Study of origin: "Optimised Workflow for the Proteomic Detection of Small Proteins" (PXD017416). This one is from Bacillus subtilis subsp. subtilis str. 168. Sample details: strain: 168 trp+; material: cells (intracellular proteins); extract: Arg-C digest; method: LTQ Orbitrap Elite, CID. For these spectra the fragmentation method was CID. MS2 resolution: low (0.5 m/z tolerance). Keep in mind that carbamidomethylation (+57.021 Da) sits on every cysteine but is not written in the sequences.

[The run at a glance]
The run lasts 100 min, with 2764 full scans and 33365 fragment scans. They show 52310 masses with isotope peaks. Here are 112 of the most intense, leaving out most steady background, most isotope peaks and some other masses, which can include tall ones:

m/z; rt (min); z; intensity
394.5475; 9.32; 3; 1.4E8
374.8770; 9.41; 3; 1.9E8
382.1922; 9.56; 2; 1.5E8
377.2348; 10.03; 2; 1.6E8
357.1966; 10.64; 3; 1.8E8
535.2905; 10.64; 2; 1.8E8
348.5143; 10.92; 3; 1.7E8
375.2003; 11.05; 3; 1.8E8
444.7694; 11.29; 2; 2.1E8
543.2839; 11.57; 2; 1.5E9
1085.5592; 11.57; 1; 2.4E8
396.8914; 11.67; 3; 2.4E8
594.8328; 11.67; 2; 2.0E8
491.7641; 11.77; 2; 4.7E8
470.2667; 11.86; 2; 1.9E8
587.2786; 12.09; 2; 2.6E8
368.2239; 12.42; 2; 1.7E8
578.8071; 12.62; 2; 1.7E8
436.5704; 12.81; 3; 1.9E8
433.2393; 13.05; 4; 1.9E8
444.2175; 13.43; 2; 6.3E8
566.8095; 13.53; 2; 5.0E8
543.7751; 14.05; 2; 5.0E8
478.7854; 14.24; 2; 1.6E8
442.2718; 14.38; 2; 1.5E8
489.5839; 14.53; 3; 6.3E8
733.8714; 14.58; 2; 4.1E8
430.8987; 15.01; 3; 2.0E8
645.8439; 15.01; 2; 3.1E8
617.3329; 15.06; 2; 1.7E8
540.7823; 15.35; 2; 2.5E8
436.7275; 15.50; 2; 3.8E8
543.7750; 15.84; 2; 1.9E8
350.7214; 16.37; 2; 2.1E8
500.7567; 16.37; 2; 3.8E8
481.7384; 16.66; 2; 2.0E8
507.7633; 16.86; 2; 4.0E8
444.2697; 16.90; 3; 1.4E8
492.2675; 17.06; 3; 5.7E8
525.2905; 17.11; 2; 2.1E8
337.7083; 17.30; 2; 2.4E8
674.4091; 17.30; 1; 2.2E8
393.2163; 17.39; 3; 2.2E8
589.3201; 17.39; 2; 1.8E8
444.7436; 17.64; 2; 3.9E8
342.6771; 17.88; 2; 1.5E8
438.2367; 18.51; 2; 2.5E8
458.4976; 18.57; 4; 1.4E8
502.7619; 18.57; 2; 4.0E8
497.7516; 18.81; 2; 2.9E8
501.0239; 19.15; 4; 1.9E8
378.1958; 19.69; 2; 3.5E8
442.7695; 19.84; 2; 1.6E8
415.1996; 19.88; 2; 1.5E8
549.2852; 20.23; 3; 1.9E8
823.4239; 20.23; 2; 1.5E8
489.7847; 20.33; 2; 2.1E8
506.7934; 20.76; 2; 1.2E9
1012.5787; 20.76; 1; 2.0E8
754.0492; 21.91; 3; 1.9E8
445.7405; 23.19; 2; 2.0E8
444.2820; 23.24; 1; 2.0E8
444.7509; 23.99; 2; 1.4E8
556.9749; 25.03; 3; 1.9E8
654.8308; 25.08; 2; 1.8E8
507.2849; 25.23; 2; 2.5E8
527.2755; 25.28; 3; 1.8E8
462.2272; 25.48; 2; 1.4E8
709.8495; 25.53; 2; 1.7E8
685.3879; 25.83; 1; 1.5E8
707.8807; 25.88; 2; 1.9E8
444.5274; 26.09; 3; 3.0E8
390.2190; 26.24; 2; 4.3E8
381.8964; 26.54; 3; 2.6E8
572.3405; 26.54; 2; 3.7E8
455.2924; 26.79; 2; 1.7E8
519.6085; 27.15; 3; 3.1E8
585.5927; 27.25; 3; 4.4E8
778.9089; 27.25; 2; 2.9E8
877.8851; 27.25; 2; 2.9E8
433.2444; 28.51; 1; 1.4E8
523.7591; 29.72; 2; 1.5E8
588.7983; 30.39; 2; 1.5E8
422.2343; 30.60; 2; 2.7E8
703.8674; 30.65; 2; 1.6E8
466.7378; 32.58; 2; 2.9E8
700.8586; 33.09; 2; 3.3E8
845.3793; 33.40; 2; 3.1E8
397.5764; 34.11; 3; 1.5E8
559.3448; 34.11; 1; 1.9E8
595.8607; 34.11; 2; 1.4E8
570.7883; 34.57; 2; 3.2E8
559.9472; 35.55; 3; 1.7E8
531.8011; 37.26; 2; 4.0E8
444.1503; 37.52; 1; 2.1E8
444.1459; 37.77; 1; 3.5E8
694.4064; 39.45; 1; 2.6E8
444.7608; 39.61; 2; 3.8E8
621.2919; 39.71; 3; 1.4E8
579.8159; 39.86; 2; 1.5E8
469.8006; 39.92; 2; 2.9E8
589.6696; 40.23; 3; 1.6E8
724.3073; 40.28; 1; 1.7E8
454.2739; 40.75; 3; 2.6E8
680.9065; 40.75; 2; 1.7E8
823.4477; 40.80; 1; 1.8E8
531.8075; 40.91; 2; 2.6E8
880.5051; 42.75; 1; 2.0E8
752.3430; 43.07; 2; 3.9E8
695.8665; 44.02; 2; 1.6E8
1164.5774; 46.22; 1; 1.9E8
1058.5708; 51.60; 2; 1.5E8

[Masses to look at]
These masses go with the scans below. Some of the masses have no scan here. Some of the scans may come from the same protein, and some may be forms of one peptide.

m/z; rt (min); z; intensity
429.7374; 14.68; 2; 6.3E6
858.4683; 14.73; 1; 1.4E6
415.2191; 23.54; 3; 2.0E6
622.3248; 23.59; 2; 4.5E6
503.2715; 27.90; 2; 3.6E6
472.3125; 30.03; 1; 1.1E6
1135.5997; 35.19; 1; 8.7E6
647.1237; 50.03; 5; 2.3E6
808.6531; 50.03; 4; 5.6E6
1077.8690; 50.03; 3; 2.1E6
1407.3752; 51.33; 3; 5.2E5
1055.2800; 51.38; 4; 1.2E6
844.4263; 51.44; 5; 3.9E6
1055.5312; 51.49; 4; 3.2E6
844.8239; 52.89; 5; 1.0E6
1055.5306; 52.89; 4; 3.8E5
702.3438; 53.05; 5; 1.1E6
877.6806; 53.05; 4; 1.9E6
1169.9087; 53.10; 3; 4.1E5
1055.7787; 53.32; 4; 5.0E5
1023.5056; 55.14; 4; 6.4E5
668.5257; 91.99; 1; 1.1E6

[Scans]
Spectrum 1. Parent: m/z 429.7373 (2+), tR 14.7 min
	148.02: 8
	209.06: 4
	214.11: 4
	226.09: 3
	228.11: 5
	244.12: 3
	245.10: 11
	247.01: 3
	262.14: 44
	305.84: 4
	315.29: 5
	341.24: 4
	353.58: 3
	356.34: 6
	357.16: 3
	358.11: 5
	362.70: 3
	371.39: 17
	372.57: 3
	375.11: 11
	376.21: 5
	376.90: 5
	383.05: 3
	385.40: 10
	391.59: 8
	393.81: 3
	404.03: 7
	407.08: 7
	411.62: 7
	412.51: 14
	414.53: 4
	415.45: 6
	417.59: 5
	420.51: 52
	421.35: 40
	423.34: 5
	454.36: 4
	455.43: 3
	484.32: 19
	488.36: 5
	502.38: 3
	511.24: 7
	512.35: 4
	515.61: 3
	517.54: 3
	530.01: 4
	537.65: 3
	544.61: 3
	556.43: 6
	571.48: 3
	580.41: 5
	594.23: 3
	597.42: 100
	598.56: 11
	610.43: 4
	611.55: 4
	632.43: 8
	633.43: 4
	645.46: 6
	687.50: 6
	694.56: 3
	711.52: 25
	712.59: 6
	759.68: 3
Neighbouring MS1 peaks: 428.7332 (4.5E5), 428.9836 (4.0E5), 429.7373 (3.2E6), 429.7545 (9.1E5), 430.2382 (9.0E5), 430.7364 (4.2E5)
Annotated peaks: {"148.02": "y1", "226.09": "b2-NH3", "244.12": "y2-H2O", "245.10": "y2-NH3", "262.14": "y2", "371.39": "b3", "372.57": "b3 iso1", "375.11": "y3", "420.51": "precursor-H2O 2+", "484.32": "b4", "488.36": "y4", "580.41": "b5-NH3", "597.42": "b5", "598.56": "b5 iso1", "711.52": "b6", "712.59": "b6 iso1"}
ID: KNQLINE [highly likely, 95%]

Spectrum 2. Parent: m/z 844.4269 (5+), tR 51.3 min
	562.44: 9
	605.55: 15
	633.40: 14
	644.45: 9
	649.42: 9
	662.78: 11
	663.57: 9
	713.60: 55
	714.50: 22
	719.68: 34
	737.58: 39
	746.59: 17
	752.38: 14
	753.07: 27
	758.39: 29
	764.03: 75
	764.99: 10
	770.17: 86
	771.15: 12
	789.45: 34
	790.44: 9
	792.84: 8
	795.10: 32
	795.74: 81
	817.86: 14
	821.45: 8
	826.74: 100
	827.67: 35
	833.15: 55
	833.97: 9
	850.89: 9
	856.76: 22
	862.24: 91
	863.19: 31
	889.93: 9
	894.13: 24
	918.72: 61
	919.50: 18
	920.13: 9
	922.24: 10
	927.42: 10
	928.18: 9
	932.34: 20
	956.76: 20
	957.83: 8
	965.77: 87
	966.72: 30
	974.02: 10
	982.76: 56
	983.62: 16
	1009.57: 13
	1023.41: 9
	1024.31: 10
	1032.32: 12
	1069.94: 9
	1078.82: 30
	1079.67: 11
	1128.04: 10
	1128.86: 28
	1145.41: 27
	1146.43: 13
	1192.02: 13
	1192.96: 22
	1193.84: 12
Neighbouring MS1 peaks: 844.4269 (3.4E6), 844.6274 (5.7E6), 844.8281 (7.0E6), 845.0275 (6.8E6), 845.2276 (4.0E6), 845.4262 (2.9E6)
Annotated peaks: {"719.68": "b19 3+", "764.03": "y20 3+", "770.17": "y13 2+", "795.10": "b21 3+", "862.24": "y15 2+", "918.72": "y16 2+", "922.24": "b16 2+", "965.77": "b26 3+ or b17 2+", "982.76": "y17 2+", "1009.57": "y8", "1032.32": "y18 2+", "1078.82": "b19 2+", "1128.04": "b20 2+", "1145.41": "y20 2+", "1192.02": "b21 2+"}
ID: KNQLINEFKTHESDTGSPEVQIAILTDSINNLNEHLR [highly likely, 90%]

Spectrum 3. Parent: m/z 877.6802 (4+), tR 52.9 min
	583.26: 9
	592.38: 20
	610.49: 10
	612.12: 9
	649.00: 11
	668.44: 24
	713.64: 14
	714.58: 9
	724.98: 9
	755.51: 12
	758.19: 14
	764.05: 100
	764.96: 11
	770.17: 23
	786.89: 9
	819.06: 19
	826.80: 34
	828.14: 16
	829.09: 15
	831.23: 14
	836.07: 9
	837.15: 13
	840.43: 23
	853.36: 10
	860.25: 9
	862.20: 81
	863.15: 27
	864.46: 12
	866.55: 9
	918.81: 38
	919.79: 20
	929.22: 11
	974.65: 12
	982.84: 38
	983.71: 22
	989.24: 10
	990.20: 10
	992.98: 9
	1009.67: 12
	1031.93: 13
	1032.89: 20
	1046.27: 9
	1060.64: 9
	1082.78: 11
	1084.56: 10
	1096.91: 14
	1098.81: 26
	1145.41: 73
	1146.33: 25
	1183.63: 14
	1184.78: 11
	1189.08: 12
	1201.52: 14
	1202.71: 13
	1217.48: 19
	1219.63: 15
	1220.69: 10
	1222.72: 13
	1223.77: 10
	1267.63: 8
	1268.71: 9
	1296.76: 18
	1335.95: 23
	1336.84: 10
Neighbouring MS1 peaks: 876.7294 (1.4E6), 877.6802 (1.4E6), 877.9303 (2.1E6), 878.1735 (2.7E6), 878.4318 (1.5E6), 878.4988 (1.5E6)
Relative to scan 2, this peptide measures about 710.41 Da lighter. Shared peaks include that scan's y8, y15 2+, y16 2+, y17 2+, y20 2+ and y20 3+. Moved by the same mass, divided by the ion's charge: that scan's b21 2+ to 837.15 (b15 2+ here).
Annotated peaks: {"610.49": "b11 2+", "668.44": "y5", "764.05": "y20 3+", "826.80": "y14 2+", "837.15": "b15 2+", "862.20": "y15 2+", "918.81": "y16 2+", "929.22": "b17 2+", "982.84": "y17 2+", "1009.67": "y8", "1096.91": "y19 2+", "1145.41": "y20 2+", "1201.52": "b11-H2O", "1202.71": "b11-H2O iso1", "1217.48": "y22 2+", "1219.63": "b11", "1220.69": "b11 iso1", "1267.63": "y23 2+"}
ID: EFKTHESDTGSPEVQIAILTDSINNLNEHLR [highly likely, 90%]

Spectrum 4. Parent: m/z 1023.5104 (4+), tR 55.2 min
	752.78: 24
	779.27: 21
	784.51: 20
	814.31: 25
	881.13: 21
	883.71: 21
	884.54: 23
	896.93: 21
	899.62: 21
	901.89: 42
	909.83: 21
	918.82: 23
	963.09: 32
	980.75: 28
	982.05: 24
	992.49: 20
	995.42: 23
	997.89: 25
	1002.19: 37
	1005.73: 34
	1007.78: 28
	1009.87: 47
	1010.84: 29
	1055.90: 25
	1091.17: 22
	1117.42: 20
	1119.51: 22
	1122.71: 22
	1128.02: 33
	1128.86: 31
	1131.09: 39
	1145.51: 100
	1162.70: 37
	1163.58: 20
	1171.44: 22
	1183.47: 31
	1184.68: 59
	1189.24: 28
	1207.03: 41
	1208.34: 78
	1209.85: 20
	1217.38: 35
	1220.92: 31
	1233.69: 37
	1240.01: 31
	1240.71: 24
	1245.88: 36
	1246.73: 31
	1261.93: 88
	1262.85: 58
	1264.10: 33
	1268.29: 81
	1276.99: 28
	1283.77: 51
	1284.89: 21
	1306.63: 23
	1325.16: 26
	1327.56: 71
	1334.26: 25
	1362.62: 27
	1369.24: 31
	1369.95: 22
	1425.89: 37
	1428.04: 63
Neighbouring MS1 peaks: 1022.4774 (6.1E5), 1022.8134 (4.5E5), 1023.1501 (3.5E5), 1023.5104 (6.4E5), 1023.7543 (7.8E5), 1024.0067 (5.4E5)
Annotated peaks: {"992.49": "y8-NH3", "1122.71": "y9", "1128.02": "b20 2+", "1145.51": "y20 2+", "1184.68": "b21 2+", "1217.38": "y22 2+", "1245.88": "y33 3+", "1276.99": "b23 2+", "1306.63": "y11-H2O", "1325.16": "y24 2+", "1425.89": "y12"}
ID: NQLINEFKTHESDTGSPEVQIAILTDSINNLNEHLR via the M+1 peak [less likely, 35%]; else NQLINEFKTHESDTGSPEVQ[Deamidated]IAILTDSINNLNEHLR [less likely, 10%]; else NQ[Deamidated]LINEFKTHESDTGSPEVQIAILTDSINNLNEHLR [less likely, 10%]; else NQLIN[Deamidated]EFKTHESDTGSPEVQIAILTDSINNLNEHLR [less likely, 10%]

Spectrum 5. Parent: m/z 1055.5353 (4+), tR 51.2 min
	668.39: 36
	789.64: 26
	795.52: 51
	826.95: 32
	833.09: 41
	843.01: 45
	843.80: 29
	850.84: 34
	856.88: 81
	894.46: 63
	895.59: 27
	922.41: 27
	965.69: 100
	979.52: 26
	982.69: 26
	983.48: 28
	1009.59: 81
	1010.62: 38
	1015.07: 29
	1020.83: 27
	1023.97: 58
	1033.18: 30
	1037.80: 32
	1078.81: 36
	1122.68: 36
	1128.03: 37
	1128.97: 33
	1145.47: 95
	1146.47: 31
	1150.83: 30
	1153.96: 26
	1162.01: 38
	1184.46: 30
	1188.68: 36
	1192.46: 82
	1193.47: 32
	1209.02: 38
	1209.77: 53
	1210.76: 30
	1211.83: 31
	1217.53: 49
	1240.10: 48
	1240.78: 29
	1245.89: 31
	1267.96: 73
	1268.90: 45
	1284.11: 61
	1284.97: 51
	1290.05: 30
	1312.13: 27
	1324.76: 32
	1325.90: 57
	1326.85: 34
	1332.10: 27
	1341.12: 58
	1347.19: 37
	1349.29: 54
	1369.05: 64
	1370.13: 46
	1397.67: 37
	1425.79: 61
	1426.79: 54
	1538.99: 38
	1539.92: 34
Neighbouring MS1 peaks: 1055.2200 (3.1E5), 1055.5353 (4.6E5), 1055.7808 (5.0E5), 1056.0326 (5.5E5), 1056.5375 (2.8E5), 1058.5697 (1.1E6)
Annotated peaks: {"668.39": "y5", "843.01": "b14 2+", "922.41": "b16 2+", "965.69": "b17 2+ or b26 3+", "983.48": "y17 2+", "1078.81": "b19 2+", "1128.03": "b20 2+", "1145.47": "y20 2+", "1192.46": "b21 2+", "1217.53": "y22 2+", "1284.11": "b23 2+", "1325.90": "y24 2+", "1332.10": "b24-H2O 2+ or b24-NH3 2+", "1341.12": "b24 2+", "1369.05": "y25 2+", "1397.67": "b25 2+"}
ID: KNQLINEFKTHESDTGSPEVQIAILTDSIN[Deamidated]NLNEHLR [less likely, 25%]; else KNQLINEFKTHESDTGSPEVQIAILTDSINNLNEHLR via the M+1 peak [less likely, 15%]; else KN[Deamidated]QLINEFKTHESDTGSPEVQIAILTDSINNLNEHLR [less likely, 15%]; else KNQLIN[Deamidated]EFKTHESDTGSPEVQIAILTDSINNLNEHLR [less likely, 15%]
Deamidation and a 13C precursor both add about 1 Da.

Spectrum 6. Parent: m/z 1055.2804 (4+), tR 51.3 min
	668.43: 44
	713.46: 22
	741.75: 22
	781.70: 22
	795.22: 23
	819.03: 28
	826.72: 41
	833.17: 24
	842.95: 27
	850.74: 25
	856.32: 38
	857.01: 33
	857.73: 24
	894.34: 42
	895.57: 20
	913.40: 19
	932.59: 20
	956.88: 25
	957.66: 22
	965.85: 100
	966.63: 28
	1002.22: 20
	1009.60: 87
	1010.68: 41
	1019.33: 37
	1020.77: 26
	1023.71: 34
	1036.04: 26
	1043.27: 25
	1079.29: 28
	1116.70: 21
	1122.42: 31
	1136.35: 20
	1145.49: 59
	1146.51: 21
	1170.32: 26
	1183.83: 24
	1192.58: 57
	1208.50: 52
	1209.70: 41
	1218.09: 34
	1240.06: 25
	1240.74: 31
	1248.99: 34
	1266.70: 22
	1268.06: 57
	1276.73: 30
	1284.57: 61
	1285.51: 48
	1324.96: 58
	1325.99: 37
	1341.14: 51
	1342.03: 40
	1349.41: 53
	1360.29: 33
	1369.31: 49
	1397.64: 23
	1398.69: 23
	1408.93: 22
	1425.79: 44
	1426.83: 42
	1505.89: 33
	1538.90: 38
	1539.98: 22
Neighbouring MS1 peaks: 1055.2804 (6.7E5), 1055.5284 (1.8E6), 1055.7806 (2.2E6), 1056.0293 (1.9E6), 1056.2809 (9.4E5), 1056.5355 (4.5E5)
Same neutral mass as scan 2, at another charge and at about the same time. The peaks in common include that scan's b21 3+, y8 and y20 2+.
Annotated peaks: {"668.43": "y5", "795.22": "b21 3+", "833.17": "b22 3+", "842.95": "b14 2+", "895.57": "y7", "965.85": "b26 3+ or b17 2+", "1009.60": "y8", "1010.68": "y8 iso1", "1136.35": "y20-H2O 2+", "1145.49": "y20 2+", "1170.32": "y31 3+", "1192.58": "b21 2+", "1209.70": "y10", "1248.99": "b22 2+", "1268.06": "y23 2+", "1284.57": "b23 2+", "1341.14": "b24 2+", "1397.64": "b25 2+", "1425.79": "y12", "1426.83": "y12 iso1", "1538.90": "y13", "1539.98": "y13 iso1"}
ID: KNQLINEFKTHESDTGSPEVQIAILTDSINNLNEHLR [highly likely, 90%]

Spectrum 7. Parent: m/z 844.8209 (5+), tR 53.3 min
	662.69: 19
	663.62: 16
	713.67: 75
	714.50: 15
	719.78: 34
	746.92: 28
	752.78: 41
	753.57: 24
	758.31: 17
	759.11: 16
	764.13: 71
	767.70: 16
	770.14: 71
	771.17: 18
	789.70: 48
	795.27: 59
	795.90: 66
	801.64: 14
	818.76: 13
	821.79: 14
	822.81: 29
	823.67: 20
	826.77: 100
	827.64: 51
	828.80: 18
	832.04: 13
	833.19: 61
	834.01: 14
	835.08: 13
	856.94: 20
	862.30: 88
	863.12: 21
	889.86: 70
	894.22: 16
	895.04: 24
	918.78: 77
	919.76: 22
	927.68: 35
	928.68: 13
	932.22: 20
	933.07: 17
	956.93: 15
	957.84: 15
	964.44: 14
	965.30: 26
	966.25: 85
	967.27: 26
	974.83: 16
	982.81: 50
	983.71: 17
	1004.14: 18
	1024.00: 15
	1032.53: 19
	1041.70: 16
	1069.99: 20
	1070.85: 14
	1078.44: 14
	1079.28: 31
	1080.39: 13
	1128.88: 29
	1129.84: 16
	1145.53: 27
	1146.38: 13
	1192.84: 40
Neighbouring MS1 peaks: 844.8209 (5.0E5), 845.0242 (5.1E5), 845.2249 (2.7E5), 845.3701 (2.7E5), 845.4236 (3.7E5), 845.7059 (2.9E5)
Annotated peaks: {"719.78": "b19 3+", "764.13": "y20 3+", "833.19": "b22 3+", "966.25": "b17 2+ or b26 3+", "1032.53": "y18 2+", "1079.28": "b19 2+", "1128.88": "b20 2+", "1145.53": "y20 2+", "1192.84": "b21 2+"}
ID: KN[Deamidated]QLINEFKTHESDTGSPEVQIAILTDSIN[Deamidated]NLNEHLR [less likely, 10%]; else KNQ[Deamidated]LINEFKTHESDTGSPEVQIAILTDSIN[Deamidated]NLNEHLR [less likely, 10%]; else KNQLIN[Deamidated]EFKTHESDTGSPEVQIAILTDSIN[Deamidated]NLNEHLR [less likely, 10%]; else KN[Deamidated]QLINEFKTHESDTGSPEVQIAILTDSINN[Deamidated]LNEHLR [less likely, 5%]
These differ only in where the modification sits.

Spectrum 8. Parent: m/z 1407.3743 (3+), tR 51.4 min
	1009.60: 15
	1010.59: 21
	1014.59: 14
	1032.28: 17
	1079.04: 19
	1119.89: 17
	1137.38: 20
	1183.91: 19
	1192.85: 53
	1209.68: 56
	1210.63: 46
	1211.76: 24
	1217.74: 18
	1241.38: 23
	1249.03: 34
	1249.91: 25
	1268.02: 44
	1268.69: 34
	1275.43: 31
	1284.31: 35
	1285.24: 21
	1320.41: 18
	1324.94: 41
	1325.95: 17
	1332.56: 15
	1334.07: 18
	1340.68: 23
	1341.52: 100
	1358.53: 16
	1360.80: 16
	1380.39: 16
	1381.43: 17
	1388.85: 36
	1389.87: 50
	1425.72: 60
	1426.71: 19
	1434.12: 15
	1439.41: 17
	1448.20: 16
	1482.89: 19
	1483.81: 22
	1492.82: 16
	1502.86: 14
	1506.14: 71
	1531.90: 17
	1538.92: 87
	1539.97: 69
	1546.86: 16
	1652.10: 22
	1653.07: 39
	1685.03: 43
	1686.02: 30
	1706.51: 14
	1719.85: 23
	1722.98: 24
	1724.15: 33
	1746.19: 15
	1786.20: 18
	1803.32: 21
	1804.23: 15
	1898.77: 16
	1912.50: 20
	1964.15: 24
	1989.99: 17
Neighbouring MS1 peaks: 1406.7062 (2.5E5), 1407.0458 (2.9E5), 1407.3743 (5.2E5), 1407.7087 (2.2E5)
Annotated peaks: {"1009.60": "y8", "1014.59": "b18 2+", "1032.28": "y18 2+", "1079.04": "b19 2+", "1192.85": "b21 2+", "1209.68": "y10", "1210.63": "y10 iso1", "1217.74": "b10", "1249.03": "b22 2+", "1268.02": "y23 2+", "1324.94": "y11 or y24 2+", "1341.52": "b24 2+", "1388.85": "b25-H2O 2+", "1425.72": "y12", "1426.71": "y12 iso1", "1439.41": "b26-H2O 2+", "1448.20": "b26 2+", "1483.81": "b12", "1506.14": "b27 2+", "1538.92": "y13", "1539.97": "y13 iso1", "1652.10": "y14", "1719.85": "b31 2+", "1722.98": "y15", "1964.15": "y17"}
ID: KN[Deamidated]QLINEFKTHESDTGSPEVQIAILTDSINNLNEHLR via the M+1 peak [less likely, 35%]; else KN[Deamidated]QLINEFKTHESDTGSPEVQ[Deamidated]IAILTDSINNLNEHLR [less likely, 10%]; else KNQ[Deamidated]LINEFKTHESDTGSPEVQ[Deamidated]IAILTDSINNLNEHLR [less likely, 10%]; else KNQLIN[Deamidated]EFKTHESDTGSPEVQ[Deamidated]IAILTDSINNLNEHLR [less likely, 10%]

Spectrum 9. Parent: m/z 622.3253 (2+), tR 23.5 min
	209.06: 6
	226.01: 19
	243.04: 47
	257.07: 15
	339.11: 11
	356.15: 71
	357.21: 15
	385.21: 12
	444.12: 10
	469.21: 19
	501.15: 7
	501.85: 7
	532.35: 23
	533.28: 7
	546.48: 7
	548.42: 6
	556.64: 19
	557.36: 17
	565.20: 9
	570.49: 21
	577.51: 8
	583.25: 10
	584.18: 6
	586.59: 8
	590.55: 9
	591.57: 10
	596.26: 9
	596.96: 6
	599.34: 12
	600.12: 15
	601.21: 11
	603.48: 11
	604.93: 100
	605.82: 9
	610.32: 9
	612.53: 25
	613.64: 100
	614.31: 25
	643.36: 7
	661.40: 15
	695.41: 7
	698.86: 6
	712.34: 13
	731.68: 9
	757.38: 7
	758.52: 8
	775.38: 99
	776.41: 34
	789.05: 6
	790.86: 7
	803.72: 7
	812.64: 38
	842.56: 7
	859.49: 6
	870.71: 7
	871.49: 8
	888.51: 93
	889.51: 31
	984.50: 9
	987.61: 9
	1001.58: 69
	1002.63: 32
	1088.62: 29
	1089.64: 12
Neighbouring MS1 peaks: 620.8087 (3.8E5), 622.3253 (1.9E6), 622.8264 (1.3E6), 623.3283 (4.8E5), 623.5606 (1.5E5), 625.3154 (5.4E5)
Annotated peaks: {"226.01": "b2-NH3", "243.04": "b2", "257.07": "y2", "339.11": "b3-NH3", "356.15": "b3", "357.21": "b3 iso1", "385.21": "y3", "469.21": "b4", "532.35": "y4", "533.28": "y4 iso1", "583.25": "b5", "613.64": "precursor-H2O 2+", "643.36": "y5-H2O", "661.40": "y5", "695.41": "b6-NH3", "712.34": "b6", "757.38": "y6-H2O", "775.38": "y6", "776.41": "y6 iso1", "859.49": "b7", "871.49": "y7-NH3", "888.51": "y7", "889.51": "y7 iso1", "984.50": "y8-NH3", "987.61": "b8", "1001.58": "y8", "1002.63": "y8 iso1", "1088.62": "b9", "1089.64": "b9 iso1"}
ID: NQLINEFKTH [almost certain, 99%]

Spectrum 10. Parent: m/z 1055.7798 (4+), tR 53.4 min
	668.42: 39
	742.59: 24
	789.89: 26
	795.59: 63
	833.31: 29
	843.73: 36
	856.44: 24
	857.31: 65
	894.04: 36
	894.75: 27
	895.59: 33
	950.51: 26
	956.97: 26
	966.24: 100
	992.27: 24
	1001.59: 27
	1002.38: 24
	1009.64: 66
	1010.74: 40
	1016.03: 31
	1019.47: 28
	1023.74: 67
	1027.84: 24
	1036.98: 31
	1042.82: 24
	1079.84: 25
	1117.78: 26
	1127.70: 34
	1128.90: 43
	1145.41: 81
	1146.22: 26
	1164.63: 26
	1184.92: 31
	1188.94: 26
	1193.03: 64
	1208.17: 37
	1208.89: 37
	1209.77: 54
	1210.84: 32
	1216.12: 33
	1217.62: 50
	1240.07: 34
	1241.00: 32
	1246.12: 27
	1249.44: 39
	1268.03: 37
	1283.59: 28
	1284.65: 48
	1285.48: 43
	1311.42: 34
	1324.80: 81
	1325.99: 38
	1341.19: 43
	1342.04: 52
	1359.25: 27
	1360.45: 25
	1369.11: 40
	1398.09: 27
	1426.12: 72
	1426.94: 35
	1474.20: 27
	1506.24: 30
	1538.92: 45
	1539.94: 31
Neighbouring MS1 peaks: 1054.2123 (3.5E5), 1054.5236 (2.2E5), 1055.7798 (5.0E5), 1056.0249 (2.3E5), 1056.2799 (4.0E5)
Annotated peaks: {"668.42": "y5", "742.59": "b12 2+", "833.31": "b22 3+", "843.73": "b14 2+", "894.04": "b15 2+", "895.59": "y7", "966.24": "b17 2+ or b26 3+", "1001.59": "y27 3+", "1009.64": "y8", "1010.74": "y8 iso1", "1128.90": "b20 2+", "1145.41": "y20 2+", "1188.94": "y21 2+", "1193.03": "b21 2+", "1209.77": "y10", "1210.84": "y10 iso1", "1217.62": "y22 2+ or b10", "1246.12": "y33 3+", "1249.44": "b22 2+", "1268.03": "y23 2+", "1283.59": "y34 3+", "1284.65": "b23 2+", "1324.80": "y11", "1325.99": "y11 iso1", "1341.19": "b24 2+", "1369.11": "y25 2+", "1398.09": "b25 2+", "1506.24": "b27 2+", "1538.92": "y13", "1539.94": "y13 iso1"}
ID: KN[Deamidated]QLINEFKTHESDTGSPEVQIAILTDSINNLNEHLR via the M+1 peak [less likely, 15%]; else KN[Deamidated]Q[Deamidated]LINEFKTHESDTGSPEVQIAILTDSINNLNEHLR [less likely, 10%]; else KN[Deamidated]QLIN[Deamidated]EFKTHESDTGSPEVQIAILTDSINNLNEHLR [less likely, 10%]; else KNQ[Deamidated]LIN[Deamidated]EFKTHESDTGSPEVQIAILTDSINNLNEHLR [less likely, 10%]

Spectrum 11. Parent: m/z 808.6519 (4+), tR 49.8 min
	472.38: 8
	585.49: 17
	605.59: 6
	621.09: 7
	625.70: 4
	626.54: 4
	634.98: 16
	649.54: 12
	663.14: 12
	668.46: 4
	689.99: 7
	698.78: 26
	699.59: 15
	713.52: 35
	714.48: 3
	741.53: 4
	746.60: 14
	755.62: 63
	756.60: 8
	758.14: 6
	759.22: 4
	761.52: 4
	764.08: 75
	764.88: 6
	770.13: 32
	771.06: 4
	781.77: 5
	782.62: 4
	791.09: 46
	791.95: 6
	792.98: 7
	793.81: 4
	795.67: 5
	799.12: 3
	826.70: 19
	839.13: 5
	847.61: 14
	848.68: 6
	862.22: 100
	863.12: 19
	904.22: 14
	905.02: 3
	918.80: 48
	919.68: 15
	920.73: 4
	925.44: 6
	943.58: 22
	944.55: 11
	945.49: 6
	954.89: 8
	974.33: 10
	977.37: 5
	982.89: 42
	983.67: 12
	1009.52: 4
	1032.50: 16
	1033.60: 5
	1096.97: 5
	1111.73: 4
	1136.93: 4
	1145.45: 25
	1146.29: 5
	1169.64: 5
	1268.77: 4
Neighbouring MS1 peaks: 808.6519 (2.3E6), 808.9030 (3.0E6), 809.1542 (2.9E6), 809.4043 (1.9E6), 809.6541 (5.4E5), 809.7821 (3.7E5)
Compared with scan 3, this peptide measures about 276.11 Da lighter. The peaks in common include that scan's y5, y8, y14 2+, y15 2+, y16 2+, y17 2+, y20 2+ and y20 3+. Moved by the same mass, divided by the ion's charge: that scan's b11 to 943.58 (b9 here), b15 2+ to 698.78 (b13 2+ here), b17 2+ to 791.09 (b15 2+ here).
Annotated peaks: {"585.49": "b11 2+", "634.98": "b12 2+", "663.14": "y11 2+", "668.46": "y5", "698.78": "b13 2+", "713.52": "y12 2+", "746.60": "b14-H2O 2+", "755.62": "b14 2+", "764.08": "y20 3+", "770.13": "y13 2+", "791.09": "b15 2+", "826.70": "y14 2+", "847.61": "b16 2+", "862.22": "y15 2+", "904.22": "b17 2+", "918.80": "y16 2+", "925.44": "b9-H2O", "943.58": "b9", "944.55": "b9 iso1", "954.89": "b18 2+", "982.89": "y17 2+", "1009.52": "y8", "1032.50": "y18 2+", "1145.45": "y20 2+", "1268.77": "b12"}
ID: KTHESDTGSPEVQIAILTDSINNLNEHLR [almost certain, 99%]

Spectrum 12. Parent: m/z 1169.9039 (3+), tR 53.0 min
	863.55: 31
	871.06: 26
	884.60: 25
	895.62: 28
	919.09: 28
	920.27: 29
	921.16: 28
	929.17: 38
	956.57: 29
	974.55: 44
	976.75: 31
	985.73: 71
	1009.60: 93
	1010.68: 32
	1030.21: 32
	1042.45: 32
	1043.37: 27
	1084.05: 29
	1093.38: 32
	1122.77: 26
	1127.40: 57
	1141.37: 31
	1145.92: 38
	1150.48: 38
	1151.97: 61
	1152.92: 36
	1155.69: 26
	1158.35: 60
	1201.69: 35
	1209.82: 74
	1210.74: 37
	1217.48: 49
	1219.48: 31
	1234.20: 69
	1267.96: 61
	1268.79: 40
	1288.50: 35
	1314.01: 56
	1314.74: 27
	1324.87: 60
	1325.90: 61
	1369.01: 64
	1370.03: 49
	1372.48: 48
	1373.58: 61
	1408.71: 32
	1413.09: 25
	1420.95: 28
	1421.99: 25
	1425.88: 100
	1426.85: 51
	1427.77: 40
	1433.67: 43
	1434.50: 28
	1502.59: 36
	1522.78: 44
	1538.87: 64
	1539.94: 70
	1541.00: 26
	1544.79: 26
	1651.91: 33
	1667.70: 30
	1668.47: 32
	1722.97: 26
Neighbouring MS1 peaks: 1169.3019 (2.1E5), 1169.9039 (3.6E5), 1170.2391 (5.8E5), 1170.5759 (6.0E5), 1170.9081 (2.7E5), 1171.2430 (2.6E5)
Same neutral mass as scan 3, in a different charge state and at about the same time. Recurring here: scan 3's b17 2+, y8, y22 2+ and y23 2+.
Annotated peaks: {"895.62": "y7", "920.27": "b17-H2O 2+", "929.17": "b17 2+", "956.57": "b8-H2O", "974.55": "b8", "985.73": "b18 2+", "1009.60": "y8", "1010.68": "y8 iso1", "1042.45": "b19 2+", "1122.77": "y9", "1150.48": "b21 2+", "1201.69": "b11-H2O", "1209.82": "y10", "1210.74": "y10 iso1", "1217.48": "y22 2+", "1267.96": "y23 2+", "1324.87": "y11", "1369.01": "y25 2+", "1420.95": "b26 2+", "1425.88": "y12", "1426.85": "y12 iso1", "1433.67": "y26 2+", "1538.87": "y13", "1539.94": "y13 iso1", "1544.79": "b14", "1651.91": "y14", "1667.70": "b30 2+", "1722.97": "y15"}
ID: EFKTHESDTGSPEVQIAILTDSINNLNEHLR [almost certain, 99%]

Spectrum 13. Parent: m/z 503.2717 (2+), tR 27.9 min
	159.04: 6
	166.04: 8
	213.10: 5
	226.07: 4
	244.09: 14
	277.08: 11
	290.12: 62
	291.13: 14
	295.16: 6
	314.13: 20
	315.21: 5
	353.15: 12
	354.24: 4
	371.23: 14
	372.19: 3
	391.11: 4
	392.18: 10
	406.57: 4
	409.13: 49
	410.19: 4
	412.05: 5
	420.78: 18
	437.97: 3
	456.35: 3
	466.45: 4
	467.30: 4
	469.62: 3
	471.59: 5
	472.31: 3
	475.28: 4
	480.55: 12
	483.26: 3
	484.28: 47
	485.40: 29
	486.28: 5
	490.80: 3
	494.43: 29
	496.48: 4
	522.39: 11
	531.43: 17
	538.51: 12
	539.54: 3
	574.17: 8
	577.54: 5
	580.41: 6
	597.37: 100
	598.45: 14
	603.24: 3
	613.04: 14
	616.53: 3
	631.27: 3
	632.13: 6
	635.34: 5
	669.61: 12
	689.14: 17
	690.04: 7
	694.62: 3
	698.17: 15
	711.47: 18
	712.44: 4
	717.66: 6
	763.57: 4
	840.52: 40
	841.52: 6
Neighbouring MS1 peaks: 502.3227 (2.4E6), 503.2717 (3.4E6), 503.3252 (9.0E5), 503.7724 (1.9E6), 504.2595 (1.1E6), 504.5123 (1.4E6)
Against scan 1, this peptide measures about 147.07 Da heavier. Shared peaks include scan 1's b3, b4, b5 and b6. Shifted by that mass: that scan's y1 to 295.16 (y2 here), y2 to 409.13 (y3 here), y3 to 522.39 (y4 here), y4 to 635.34 (y5 here).
Annotated peaks: {"166.04": "y1", "226.07": "b2-NH3", "277.08": "y2-H2O", "295.16": "y2", "353.15": "b3-H2O", "371.23": "b3", "372.19": "b3 iso1", "391.11": "y3-H2O", "392.18": "y3-NH3", "409.13": "y3", "410.19": "y3 iso1", "420.78": "b7 2+", "456.35": "a4", "484.28": "b4", "494.43": "precursor-H2O 2+", "522.39": "y4", "580.41": "b5-NH3", "597.37": "b5", "598.45": "b5 iso1", "635.34": "y5", "711.47": "b6", "712.44": "b6 iso1", "763.57": "y6", "840.52": "b7", "841.52": "b7 iso1"}
ID: KNQLINEF [almost certain, 99%]

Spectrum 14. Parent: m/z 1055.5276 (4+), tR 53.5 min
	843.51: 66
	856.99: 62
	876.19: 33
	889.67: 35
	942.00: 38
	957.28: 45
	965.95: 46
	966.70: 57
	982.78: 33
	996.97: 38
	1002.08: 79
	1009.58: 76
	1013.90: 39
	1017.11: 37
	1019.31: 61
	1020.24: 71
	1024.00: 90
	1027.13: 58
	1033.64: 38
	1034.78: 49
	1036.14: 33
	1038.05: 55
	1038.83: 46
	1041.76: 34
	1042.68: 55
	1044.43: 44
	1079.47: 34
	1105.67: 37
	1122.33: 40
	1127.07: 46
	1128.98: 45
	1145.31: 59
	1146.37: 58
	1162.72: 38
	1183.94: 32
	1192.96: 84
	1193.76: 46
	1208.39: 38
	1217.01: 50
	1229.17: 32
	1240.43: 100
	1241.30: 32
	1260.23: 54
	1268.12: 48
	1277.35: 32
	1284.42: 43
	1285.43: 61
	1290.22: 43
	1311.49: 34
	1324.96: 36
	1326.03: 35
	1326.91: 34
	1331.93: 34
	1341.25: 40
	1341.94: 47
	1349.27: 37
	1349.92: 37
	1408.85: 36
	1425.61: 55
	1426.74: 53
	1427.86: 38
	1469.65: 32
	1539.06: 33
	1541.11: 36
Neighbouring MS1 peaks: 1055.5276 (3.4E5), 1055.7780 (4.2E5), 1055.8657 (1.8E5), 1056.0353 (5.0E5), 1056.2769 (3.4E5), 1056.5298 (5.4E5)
Annotated peaks: {"1009.58": "y8", "1145.31": "y20 2+", "1341.25": "b24 2+", "1425.61": "y12", "1426.74": "y12 iso1"}
ID: KN[Deamidated]QLINEFKTHESDTGSPEVQIAILTDSINNLNEHLR [less likely, 30%]; else KNQ[Deamidated]LINEFKTHESDTGSPEVQIAILTDSINNLNEHLR [less likely, 30%]; else KNQLIN[Deamidated]EFKTHESDTGSPEVQIAILTDSINNLNEHLR [less likely, 25%]
These differ only in where the modification sits.

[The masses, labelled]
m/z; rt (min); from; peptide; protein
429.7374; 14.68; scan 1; KNQLINE; rpsO
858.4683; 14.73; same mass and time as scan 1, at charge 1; KNQLINE; rpsO
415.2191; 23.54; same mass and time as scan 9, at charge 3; NQLINEFKTH; rpsO
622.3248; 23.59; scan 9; NQLINEFKTH; rpsO
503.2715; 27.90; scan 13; KNQLINEF; rpsO
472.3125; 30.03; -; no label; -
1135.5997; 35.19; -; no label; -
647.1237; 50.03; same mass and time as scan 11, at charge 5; KTHESDTGSPEVQIAILTDSINNLNEHLR; rpsO
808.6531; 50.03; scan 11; KTHESDTGSPEVQIAILTDSINNLNEHLR; rpsO
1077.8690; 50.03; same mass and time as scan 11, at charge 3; KTHESDTGSPEVQIAILTDSINNLNEHLR; rpsO
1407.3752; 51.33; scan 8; KN[Deamidated]QLINEFKTHESDTGSPEVQIAILTDSINNLNEHLR via the M+1 peak (only a guess); rpsO, if the peptide is right
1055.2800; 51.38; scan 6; KNQLINEFKTHESDTGSPEVQIAILTDSINNLNEHLR; rpsO
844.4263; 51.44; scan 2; KNQLINEFKTHESDTGSPEVQIAILTDSINNLNEHLR; rpsO
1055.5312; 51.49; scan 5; KNQLINEFKTHESDTGSPEVQIAILTDSIN[Deamidated]NLNEHLR (only a guess); rpsO, if the peptide is right
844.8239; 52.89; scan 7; KN[Deamidated]QLINEFKTHESDTGSPEVQIAILTDSIN[Deamidated]NLNEHLR (only a guess); rpsO, if the peptide is right
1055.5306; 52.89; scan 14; KN[Deamidated]QLINEFKTHESDTGSPEVQIAILTDSINNLNEHLR (site uncertain); rpsO
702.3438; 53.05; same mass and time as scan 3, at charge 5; EFKTHESDTGSPEVQIAILTDSINNLNEHLR; rpsO
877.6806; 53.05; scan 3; EFKTHESDTGSPEVQIAILTDSINNLNEHLR; rpsO
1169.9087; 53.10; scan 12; EFKTHESDTGSPEVQIAILTDSINNLNEHLR; rpsO
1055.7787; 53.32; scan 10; KN[Deamidated]QLINEFKTHESDTGSPEVQIAILTDSINNLNEHLR via the M+1 peak (only a guess); rpsO, if the peptide is right
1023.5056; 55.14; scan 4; NQLINEFKTHESDTGSPEVQIAILTDSINNLNEHLR via the M+1 peak (only a guess); rpsO, if the peptide is right
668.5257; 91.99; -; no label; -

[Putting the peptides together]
- Scans 1, 2, 3, 6, 9, 11, 12, 13 and 14: 6 peptides of Small ribosomal subunit protein uS15 (rpsO, P21473). These scans cover residues 8-44 of its 89 residues. Scans 4, 5, 7, 8 and 10 may belong here too.